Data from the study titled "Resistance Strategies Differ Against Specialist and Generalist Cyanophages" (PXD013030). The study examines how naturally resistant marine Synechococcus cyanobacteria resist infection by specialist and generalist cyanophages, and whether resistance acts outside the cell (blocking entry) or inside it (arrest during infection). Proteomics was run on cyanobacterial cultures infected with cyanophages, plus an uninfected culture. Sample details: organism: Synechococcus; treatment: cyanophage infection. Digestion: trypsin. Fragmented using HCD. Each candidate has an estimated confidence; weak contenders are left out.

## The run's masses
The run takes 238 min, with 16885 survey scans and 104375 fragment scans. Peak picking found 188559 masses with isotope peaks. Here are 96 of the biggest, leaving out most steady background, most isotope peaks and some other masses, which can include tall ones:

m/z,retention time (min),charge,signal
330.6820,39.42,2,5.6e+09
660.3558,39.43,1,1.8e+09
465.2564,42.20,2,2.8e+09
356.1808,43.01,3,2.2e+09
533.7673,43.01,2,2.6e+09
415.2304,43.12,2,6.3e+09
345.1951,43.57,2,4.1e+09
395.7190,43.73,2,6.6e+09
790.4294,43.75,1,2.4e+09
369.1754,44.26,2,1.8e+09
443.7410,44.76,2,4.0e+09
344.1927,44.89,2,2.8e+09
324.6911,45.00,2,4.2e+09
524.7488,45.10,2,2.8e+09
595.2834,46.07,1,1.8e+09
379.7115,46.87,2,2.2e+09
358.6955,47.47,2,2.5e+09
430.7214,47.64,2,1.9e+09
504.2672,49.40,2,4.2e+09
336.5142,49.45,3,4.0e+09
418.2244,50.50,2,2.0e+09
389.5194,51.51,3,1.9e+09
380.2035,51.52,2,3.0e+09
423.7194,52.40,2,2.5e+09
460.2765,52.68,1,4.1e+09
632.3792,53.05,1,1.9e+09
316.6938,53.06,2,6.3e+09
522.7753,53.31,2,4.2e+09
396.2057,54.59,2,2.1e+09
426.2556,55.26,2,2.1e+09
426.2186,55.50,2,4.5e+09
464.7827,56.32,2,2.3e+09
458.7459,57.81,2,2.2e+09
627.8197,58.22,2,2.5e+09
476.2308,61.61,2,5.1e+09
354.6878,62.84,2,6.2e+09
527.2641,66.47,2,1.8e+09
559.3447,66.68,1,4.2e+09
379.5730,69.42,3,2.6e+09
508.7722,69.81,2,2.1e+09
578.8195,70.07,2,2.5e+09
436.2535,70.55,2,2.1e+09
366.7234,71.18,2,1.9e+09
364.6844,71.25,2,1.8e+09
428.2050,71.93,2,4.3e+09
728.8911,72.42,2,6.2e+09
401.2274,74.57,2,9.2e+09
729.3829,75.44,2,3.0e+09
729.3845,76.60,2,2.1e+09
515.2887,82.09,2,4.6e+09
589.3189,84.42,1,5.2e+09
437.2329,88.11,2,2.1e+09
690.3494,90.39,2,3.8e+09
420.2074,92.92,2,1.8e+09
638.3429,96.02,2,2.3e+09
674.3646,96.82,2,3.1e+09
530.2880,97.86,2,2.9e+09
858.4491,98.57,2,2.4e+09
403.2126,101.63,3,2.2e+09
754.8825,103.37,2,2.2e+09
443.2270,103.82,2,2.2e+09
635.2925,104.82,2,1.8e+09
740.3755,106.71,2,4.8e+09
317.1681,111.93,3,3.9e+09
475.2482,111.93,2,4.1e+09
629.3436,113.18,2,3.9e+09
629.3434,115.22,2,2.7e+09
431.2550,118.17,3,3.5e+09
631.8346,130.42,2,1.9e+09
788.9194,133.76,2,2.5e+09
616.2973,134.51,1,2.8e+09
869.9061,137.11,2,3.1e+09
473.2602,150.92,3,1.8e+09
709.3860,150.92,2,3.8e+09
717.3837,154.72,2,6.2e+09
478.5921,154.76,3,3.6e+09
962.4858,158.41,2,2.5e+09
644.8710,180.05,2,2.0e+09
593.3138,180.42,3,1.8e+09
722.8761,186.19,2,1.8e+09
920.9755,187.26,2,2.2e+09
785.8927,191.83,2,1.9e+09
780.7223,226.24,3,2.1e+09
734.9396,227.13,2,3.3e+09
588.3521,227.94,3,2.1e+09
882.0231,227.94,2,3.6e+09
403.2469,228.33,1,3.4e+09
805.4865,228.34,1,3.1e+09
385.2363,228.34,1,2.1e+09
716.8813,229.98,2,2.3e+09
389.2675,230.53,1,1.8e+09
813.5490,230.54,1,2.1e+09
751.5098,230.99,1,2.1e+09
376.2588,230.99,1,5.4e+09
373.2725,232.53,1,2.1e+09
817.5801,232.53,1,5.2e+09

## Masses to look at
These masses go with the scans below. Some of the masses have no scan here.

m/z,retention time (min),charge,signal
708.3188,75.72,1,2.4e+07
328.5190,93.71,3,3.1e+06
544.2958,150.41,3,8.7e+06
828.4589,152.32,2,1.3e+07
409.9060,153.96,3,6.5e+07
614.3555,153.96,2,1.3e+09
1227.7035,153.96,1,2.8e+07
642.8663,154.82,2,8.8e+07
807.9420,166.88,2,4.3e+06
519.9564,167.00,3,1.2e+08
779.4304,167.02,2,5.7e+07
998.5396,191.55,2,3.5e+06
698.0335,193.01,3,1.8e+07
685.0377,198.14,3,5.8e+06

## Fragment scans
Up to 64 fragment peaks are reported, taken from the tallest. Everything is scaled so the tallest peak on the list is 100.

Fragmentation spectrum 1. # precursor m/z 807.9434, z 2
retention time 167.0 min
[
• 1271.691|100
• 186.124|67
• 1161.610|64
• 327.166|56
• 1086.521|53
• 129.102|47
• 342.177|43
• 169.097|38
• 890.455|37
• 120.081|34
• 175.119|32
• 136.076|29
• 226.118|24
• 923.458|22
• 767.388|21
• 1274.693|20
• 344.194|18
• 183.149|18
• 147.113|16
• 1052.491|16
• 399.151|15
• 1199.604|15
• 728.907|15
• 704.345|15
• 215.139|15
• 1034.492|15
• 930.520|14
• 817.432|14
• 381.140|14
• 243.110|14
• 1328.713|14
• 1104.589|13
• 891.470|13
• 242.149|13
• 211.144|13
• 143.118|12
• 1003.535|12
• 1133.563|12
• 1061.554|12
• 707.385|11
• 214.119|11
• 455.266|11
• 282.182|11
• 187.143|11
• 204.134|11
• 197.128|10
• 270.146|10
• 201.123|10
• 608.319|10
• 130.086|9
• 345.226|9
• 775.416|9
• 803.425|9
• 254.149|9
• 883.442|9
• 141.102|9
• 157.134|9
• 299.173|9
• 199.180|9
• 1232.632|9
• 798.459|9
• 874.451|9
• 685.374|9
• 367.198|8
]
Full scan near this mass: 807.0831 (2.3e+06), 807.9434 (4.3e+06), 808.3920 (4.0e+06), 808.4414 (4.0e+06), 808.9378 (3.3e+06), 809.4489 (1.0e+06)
Proposed peptide: TGK[Carbamidomethyl]PLMIIAEDIEK - 0.45; else [Carbamidomethyl]-TGKPLMIIAEDIEK - 0.30
Assigned peaks (top candidate):
  147.113 y1
  704.345 y6
  817.432 y7
  930.520 y8
  1061.554 y9
  1271.691 y11
  728.907 y12 2+
  344.194 b3
  685.374 b6
  798.459 b7
  129.102 y1-H2O
  130.086 y1-NH3
  327.166 b3-NH3
  455.266 PLMI internal

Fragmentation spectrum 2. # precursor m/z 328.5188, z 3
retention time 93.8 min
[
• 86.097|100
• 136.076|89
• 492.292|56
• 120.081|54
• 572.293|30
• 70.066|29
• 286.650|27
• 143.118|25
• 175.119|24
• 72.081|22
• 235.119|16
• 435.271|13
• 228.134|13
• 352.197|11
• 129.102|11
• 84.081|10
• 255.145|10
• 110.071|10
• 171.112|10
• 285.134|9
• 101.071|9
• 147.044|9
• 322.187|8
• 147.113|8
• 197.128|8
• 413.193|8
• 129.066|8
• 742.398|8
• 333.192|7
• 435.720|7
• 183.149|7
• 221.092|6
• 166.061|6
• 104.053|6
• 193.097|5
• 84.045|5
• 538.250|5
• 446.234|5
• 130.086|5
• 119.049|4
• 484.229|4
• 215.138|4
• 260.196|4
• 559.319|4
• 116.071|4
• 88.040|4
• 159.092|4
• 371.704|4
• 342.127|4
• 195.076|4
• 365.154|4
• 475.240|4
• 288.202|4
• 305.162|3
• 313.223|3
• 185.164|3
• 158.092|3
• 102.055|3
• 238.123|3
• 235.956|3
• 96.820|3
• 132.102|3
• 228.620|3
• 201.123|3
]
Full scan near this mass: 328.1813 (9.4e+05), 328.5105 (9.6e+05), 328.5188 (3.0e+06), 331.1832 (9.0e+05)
Proposed peptide: AGLGLPHYR - 0.95
Assigned peaks:
  175.119 y1
  475.240 y3
  238.123 y3 2+
  572.293 y4
  286.650 y4 2+
  742.398 y6
  371.704 y6 2+
  129.066 b2
  158.092 y1-NH3
  101.071 a2
  143.118 GL-CO internal
  171.112 GL internal
  228.134 GLG internal
  235.119 PH internal
  70.066 imm P
  86.097 imm L/I
  110.071 imm H
  136.076 imm Y

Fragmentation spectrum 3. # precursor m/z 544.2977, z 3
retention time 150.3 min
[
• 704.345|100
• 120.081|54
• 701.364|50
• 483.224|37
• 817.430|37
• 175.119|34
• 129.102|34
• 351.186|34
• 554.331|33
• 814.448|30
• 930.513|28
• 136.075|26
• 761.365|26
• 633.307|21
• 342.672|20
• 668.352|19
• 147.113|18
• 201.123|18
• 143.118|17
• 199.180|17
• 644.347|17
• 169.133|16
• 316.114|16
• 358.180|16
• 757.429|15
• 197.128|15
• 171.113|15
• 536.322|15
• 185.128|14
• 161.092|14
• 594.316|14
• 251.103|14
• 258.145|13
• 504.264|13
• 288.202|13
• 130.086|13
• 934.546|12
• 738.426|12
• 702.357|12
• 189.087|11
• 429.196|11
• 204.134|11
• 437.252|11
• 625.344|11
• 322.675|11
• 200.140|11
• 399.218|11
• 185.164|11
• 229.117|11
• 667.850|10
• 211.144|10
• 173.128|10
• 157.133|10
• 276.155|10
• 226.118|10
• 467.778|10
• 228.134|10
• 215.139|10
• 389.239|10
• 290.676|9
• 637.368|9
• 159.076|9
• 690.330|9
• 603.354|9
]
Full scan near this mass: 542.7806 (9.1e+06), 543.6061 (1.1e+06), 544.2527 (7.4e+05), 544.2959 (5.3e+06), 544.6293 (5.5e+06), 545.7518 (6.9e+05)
Proposed peptide: [Carbamidomethyl]-TGKPLM[Oxidation]IIAEDIEK - 0.55; else TGK[Carbamidomethyl]PLM[Oxidation]IIAEDIEK - 0.20
Assigned peaks (top candidate):
  147.113 y1
  276.155 y2
  389.239 y3
  504.264 y4
  633.307 y5
  704.345 y6
  817.430 y7
  930.513 y8
  644.347 y11 2+
  159.076 b1
  554.331 b5
  701.364 b6
  351.186 b6 2+
  814.448 b7
  129.102 y1-H2O
  130.086 y1-NH3
  258.145 y2-H2O
  536.322 b5-H2O
  637.368 b6-CH4SO
  342.672 b6-NH3 2+
  399.218 b7-NH3 2+
  157.133 IA-CO internal
  185.128 IA internal
  201.123 DI-CO internal
  211.144 PL internal
  229.117 DI internal
  316.114 AED internal
  358.180 PLM[Oxidation] internal
  429.196 IAED internal

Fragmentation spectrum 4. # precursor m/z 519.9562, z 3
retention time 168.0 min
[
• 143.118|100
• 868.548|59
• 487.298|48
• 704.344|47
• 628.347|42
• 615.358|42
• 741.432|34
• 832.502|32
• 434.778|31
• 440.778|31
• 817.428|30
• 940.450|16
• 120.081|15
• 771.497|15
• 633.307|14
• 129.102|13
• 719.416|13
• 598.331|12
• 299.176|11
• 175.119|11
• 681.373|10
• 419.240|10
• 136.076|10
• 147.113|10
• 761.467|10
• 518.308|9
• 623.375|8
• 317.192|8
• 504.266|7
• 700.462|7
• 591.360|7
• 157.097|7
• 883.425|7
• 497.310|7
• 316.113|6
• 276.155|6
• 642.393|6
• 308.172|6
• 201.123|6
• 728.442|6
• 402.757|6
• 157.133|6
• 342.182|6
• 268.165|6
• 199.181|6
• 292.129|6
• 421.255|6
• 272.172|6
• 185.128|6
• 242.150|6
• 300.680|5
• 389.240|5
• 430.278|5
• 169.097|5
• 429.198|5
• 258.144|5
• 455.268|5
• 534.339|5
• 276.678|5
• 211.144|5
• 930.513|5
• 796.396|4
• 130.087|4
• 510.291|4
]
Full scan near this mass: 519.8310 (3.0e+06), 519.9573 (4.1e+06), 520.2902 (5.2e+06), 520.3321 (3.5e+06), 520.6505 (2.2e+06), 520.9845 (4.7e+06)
Proposed peptide: TGKPLMIIAEDIEK - 0.99
Assigned peaks:
  147.113 y1
  276.155 y2
  389.240 y3
  504.266 y4
  633.307 y5
  704.344 y6
  817.428 y7
  930.513 y8
  497.310 b5
  628.347 b6
  741.432 b7
  129.102 y1-H2O
  130.087 y1-NH3
  258.144 y2-H2O
  316.113 AED internal
  342.182 PLM internal
  429.198 IAED internal
  455.268 PLMI internal

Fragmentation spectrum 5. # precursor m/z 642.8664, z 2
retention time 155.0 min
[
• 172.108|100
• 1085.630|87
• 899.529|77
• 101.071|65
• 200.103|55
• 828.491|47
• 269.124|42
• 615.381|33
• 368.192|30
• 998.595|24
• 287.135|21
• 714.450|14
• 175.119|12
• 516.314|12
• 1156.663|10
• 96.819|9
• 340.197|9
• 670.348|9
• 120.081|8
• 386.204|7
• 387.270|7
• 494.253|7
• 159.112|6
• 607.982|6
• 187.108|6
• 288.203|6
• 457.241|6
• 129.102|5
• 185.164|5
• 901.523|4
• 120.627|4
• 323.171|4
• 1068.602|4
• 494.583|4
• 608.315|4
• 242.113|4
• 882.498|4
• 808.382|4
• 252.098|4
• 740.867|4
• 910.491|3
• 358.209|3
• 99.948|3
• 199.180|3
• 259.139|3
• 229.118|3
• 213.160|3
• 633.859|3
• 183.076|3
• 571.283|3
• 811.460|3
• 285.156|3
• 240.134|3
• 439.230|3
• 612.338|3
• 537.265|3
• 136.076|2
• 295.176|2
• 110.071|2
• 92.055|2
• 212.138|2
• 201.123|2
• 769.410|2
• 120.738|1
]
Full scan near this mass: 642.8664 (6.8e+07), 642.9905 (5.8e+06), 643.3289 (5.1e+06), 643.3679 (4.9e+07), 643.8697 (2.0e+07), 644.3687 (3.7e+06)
Proposed peptide: [Carbamidomethyl]-AASVANVVEVLR - 0.80
Assigned peaks:
  175.119 y1
  288.203 y2
  387.270 y3
  516.314 y4
  615.381 y5
  714.450 y6
  828.491 y7
  899.529 y8
  998.595 y9
  1085.630 y10
  1156.663 y11
  200.103 b2
  287.135 b3
  386.204 b4
  457.241 b5
  571.283 b6
  670.348 b7
  811.460 y7-NH3
  882.498 y8-NH3
  1068.602 y10-NH3
  269.124 b3-H2O
  368.192 b4-H2O
  439.230 b5-H2O
  101.071 a1
  172.108 a2
  259.139 a3
  358.209 a4
  633.859 precursor-H2O 2+
  159.112 SV-CO internal
  185.164 VL-CO internal
  187.108 SV internal
  201.123 VE-CO internal
  213.160 VL internal
  229.118 VE internal
  285.156 VAN internal

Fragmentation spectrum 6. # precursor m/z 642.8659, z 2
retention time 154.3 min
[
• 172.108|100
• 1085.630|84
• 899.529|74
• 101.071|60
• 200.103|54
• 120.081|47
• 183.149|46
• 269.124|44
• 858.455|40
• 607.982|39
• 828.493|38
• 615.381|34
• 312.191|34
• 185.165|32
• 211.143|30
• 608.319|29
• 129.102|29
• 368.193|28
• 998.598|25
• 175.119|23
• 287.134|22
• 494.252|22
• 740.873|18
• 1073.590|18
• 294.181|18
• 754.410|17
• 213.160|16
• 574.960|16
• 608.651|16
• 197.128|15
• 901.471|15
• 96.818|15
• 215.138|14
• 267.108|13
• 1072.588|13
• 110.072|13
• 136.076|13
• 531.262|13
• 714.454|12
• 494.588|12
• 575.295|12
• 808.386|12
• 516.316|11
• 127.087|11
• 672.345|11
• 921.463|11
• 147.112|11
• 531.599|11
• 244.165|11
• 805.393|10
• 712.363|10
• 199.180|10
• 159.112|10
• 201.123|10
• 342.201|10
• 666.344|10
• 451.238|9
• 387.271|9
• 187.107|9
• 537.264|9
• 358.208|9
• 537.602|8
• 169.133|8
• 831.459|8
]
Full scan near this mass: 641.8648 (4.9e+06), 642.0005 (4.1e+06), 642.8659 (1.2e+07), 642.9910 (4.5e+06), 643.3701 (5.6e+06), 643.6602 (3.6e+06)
Proposed peptide: [Carbamidomethyl]-AASVANVVEVLR - 0.65
Assigned peaks:
  175.119 y1
  387.271 y3
  516.316 y4
  615.381 y5
  714.454 y6
  828.493 y7
  899.529 y8
  998.598 y9
  1085.630 y10
  200.103 b2
  287.134 b3
  269.124 b3-H2O
  368.193 b4-H2O
  101.071 a1
  172.108 a2
  159.112 SV-CO internal
  185.165 VL-CO internal
  187.107 SV internal
  213.160 VL internal
  342.201 EVL internal

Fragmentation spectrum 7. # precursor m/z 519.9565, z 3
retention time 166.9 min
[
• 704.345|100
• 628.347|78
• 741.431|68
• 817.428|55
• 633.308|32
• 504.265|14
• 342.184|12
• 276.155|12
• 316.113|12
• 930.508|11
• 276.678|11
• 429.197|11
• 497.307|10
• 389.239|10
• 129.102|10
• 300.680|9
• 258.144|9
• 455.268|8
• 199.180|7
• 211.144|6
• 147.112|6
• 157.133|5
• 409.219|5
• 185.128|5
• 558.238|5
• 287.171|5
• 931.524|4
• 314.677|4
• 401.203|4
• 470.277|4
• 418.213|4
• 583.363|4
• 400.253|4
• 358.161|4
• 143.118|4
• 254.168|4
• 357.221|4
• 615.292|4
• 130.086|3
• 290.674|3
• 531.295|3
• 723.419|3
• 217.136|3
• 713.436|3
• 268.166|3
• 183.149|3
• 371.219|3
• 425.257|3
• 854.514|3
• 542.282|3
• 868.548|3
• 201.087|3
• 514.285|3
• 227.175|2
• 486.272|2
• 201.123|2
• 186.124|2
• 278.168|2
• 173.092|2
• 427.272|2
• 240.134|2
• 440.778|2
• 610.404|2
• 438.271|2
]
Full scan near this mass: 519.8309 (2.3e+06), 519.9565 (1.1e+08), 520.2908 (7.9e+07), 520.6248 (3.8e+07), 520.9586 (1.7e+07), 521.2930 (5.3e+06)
Same precursor as scan 4. Recurring here: that scan's y1, y2, y3, y4, y5, y6, y7 and y8.
Proposed peptide: TGKPLMIIAEDIEK - 0.99
Assigned peaks:
  147.112 y1
  276.155 y2
  389.239 y3
  504.265 y4
  633.308 y5
  704.345 y6
  817.428 y7
  409.219 y7 2+
  930.508 y8
  486.272 y13 3+
  287.171 b3
  497.307 b5
  628.347 b6
  314.677 b6 2+
  741.431 b7
  371.219 b7 2+
  854.514 b8
  129.102 y1-H2O
  130.086 y1-NH3
  258.144 y2-H2O
  615.292 y5-H2O
  723.419 b7-H2O
  713.436 a7
  514.285 precursor-NH3 3+
  157.133 IA-CO internal
  173.092 AE-CO internal
  183.149 PL-CO internal
  185.128 IA internal
  186.124 GK internal
  199.180 II-CO internal
  201.087 AE internal
  211.144 PL internal
  227.175 II internal
  316.113 AED internal
  342.184 PLM internal
  358.161 EDI internal
  429.197 IAED internal
  455.268 PLMI internal
  470.277 KPLM internal

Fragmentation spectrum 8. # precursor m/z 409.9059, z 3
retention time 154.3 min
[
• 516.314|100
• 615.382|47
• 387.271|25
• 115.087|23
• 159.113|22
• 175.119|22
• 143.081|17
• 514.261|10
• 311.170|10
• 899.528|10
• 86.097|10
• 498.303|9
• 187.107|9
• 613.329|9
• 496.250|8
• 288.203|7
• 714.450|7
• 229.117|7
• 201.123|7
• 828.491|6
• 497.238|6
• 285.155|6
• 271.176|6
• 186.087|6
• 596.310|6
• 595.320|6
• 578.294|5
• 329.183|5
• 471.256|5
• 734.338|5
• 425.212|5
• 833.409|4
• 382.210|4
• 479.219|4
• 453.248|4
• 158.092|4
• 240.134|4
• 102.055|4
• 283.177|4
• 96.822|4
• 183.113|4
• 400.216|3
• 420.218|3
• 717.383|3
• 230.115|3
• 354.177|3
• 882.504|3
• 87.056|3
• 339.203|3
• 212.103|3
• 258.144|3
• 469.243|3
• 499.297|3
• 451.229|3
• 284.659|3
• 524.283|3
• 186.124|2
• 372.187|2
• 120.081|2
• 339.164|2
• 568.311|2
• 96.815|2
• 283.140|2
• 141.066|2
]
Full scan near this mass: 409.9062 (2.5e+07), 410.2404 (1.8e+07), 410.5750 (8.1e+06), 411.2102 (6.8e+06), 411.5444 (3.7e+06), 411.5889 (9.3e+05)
Proposed peptide: AASVANVVEVLR - 0.99
Assigned peaks:
  175.119 y1
  288.203 y2
  387.271 y3
  516.314 y4
  615.382 y5
  714.450 y6
  828.491 y7
  899.528 y8
  143.081 b2
  230.115 b3
  329.183 b4
  400.216 b5
  514.261 b6
  613.329 b7
  158.092 y1-NH3
  271.176 y2-NH3
  498.303 y4-H2O
  882.504 y8-NH3
  212.103 b3-H2O
  311.170 b4-H2O
  382.210 b5-H2O
  496.250 b6-H2O
  497.238 b6-NH3
  595.320 b7-H2O
  115.087 a2
  159.113 SV-CO internal
  186.087 AN internal
  187.107 SV internal
  201.123 VE-CO internal
  229.117 VE internal
  240.134 ASV-H2O internal
  258.144 ASV internal
  285.155 VAN internal
  372.187 SVAN internal
  86.097 imm L/I
  87.056 imm N
  102.055 imm E

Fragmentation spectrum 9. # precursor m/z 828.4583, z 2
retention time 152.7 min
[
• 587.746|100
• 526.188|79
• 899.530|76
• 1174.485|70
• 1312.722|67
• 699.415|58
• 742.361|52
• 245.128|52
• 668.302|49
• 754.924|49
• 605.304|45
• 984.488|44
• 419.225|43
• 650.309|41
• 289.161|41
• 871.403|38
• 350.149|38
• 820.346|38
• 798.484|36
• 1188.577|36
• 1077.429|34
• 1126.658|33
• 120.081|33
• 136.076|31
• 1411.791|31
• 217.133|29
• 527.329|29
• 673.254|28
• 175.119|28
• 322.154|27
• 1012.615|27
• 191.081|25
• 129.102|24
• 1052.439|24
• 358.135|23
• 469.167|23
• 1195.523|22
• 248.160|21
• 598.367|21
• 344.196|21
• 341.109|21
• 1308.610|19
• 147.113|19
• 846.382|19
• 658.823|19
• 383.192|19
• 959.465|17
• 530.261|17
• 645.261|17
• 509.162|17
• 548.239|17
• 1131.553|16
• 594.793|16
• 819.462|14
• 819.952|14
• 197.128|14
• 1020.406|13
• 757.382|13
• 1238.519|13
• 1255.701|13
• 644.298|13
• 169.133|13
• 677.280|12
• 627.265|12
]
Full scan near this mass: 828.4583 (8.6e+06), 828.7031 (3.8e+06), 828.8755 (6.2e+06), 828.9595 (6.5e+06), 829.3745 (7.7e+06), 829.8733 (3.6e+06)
Proposed peptide: FPVGENLTVTAGPVVR - 0.99
Assigned peaks:
  175.119 y1
  527.329 y5
  598.367 y6
  699.415 y7
  798.484 y8
  899.530 y9
  1012.615 y10
  1126.658 y11
  1255.701 y12
  1312.722 y13
  1411.791 y14
  754.924 y15 2+
  245.128 b2
  344.196 b3
  530.261 b5
  644.298 b6
  757.382 b7
  217.133 a2
  819.952 precursor-NH3 2+
  383.192 PVGE internal
  120.081 imm F

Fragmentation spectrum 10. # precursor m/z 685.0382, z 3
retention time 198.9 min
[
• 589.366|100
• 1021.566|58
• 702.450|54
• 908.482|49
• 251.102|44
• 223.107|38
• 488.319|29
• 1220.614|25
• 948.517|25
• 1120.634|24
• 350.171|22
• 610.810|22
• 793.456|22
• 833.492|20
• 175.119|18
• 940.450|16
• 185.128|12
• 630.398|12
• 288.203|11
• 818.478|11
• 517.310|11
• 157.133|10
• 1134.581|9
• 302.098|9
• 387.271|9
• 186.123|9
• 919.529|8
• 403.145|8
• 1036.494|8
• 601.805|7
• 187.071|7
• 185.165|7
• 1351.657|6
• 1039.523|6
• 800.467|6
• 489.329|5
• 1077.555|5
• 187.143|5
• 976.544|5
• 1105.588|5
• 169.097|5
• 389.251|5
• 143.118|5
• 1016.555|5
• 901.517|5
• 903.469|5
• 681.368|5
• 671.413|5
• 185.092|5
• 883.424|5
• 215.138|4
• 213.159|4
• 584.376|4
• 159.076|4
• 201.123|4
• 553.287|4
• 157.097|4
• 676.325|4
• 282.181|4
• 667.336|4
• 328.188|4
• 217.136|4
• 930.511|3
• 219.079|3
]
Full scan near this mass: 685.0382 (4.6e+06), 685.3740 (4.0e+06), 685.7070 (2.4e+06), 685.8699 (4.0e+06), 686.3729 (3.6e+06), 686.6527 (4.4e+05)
Proposed peptide: LALK[Carbamidomethyl]TSFTGEDMLTTVLR - 0.70
Assigned peaks:
  175.119 y1
  288.203 y2
  387.271 y3
  488.319 y4
  589.366 y5
  702.450 y6
  833.492 y7
  948.517 y8
  1077.555 y9
  1134.581 y10
  185.128 b2
  584.376 b5
  671.413 b6
  818.478 b7
  919.529 b8
  976.544 b9
  1105.588 b10
  1220.614 b11
  610.810 b11 2+
  1351.657 b12
  676.325 b12 2+
  930.511 y8-H2O
  800.467 b7-H2O
  901.517 b8-H2O
  601.805 b11-H2O 2+
  157.133 a2
  159.076 TG internal
  185.165 VL-CO internal
  187.071 GE internal
  187.143 LT-CO internal
  201.123 TV internal
  213.159 VL internal
  215.138 LT internal
  302.098 GED internal
  403.145 TGED internal

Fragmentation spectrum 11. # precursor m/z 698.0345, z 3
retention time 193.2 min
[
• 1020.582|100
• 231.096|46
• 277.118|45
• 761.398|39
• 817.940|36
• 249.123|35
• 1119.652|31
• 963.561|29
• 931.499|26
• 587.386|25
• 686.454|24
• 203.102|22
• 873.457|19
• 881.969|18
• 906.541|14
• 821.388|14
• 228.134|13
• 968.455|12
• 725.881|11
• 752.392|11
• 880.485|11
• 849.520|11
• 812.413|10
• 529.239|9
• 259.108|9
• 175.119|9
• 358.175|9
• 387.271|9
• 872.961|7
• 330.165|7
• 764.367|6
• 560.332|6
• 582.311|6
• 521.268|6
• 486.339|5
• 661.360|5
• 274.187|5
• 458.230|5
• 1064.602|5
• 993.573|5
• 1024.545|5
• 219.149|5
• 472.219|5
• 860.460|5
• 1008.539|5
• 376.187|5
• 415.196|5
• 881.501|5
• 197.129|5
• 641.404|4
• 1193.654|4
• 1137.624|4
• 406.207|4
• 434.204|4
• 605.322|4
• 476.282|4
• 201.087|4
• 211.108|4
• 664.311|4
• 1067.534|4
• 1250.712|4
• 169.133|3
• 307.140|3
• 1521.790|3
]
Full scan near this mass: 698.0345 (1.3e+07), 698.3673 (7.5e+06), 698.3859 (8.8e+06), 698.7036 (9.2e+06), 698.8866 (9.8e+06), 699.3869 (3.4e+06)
Proposed peptide: TEVQIAEQEAIKFETLSR - 0.99
Assigned peaks:
  175.119 y1
  476.282 y4
  605.322 y5
  752.392 y6
  880.485 y7
  993.573 y8
  1064.602 y9
  1193.654 y10
  661.360 y11 2+
  725.881 y12 2+
  1521.790 y13
  761.398 y13 2+
  817.940 y14 2+
  881.969 y15 2+
  931.499 y16 2+
  231.096 b2
  330.165 b3
  458.230 b4
  872.961 y15-H2O 2+
  873.457 y15-NH3 2+
  203.102 a2
Apparently also in the isolation window: EFVGGGYVTVLVR/2 at m/z 698.39, with y2 274.187, b2 277.118, b3 376.187, y3 387.271, y4 486.339, y5 587.386, y6 686.454, y7 849.520, y8 906.541, y9 963.561, y10 1020.582, y11 1119.652

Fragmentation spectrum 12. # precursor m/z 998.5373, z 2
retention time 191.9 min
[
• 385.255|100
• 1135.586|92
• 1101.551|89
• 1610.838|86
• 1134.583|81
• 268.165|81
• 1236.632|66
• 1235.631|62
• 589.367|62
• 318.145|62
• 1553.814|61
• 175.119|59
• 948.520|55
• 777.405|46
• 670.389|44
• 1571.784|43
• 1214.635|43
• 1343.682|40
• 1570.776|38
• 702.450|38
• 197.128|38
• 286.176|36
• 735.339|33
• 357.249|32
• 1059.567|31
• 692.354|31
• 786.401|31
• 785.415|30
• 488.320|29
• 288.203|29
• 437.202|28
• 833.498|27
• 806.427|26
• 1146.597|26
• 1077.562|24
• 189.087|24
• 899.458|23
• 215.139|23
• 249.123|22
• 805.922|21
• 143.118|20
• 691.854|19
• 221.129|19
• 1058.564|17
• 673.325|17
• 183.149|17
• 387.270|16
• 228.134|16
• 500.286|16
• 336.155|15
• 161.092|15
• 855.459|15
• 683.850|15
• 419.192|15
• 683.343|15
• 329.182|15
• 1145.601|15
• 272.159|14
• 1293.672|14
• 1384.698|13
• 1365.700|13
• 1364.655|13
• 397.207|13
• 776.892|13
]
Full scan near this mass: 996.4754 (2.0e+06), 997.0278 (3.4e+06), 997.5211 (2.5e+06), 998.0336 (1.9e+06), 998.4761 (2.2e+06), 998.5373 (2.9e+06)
Proposed peptide: LALKTSFTGEDMLTTVLR - 0.90
Assigned peaks:
  175.119 y1
  288.203 y2
  387.270 y3
  488.320 y4
  589.367 y5
  702.450 y6
  833.498 y7
  948.520 y8
  1077.562 y9
  1134.583 y10
  1235.631 y11
  691.854 y12 2+
  1570.776 y14
  683.343 y12-NH3 2+
  776.892 y14-H2O 2+
  318.145 TSF-H2O internal
  336.155 TSF internal
  437.202 TSFT internal
  683.850 y12-NH3 2+ M+1
  692.354 y12 2+ M+1
  1135.586 y10 M+1
  1236.632 y11 M+1
  1571.784 y14 M+1

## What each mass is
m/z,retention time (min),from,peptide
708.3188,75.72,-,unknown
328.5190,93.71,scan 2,AGLGLPHYR
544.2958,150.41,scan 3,[Carbamidomethyl]-TGKPLM[Oxidation]IIAEDIEK (uncertain)
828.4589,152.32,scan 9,FPVGENLTVTAGPVVR
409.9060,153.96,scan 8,AASVANVVEVLR
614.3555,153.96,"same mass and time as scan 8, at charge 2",AASVANVVEVLR
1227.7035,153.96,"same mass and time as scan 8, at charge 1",AASVANVVEVLR
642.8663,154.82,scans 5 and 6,[Carbamidomethyl]-AASVANVVEVLR (uncertain)
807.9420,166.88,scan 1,TGK[Carbamidomethyl]PLMIIAEDIEK (only a guess)
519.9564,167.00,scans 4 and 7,TGKPLMIIAEDIEK
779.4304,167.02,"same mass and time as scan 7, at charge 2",TGKPLMIIAEDIEK
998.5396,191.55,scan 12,LALKTSFTGEDMLTTVLR
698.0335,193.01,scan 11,TEVQIAEQEAIKFETLSR
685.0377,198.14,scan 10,LALK[Carbamidomethyl]TSFTGEDMLTTVLR (uncertain)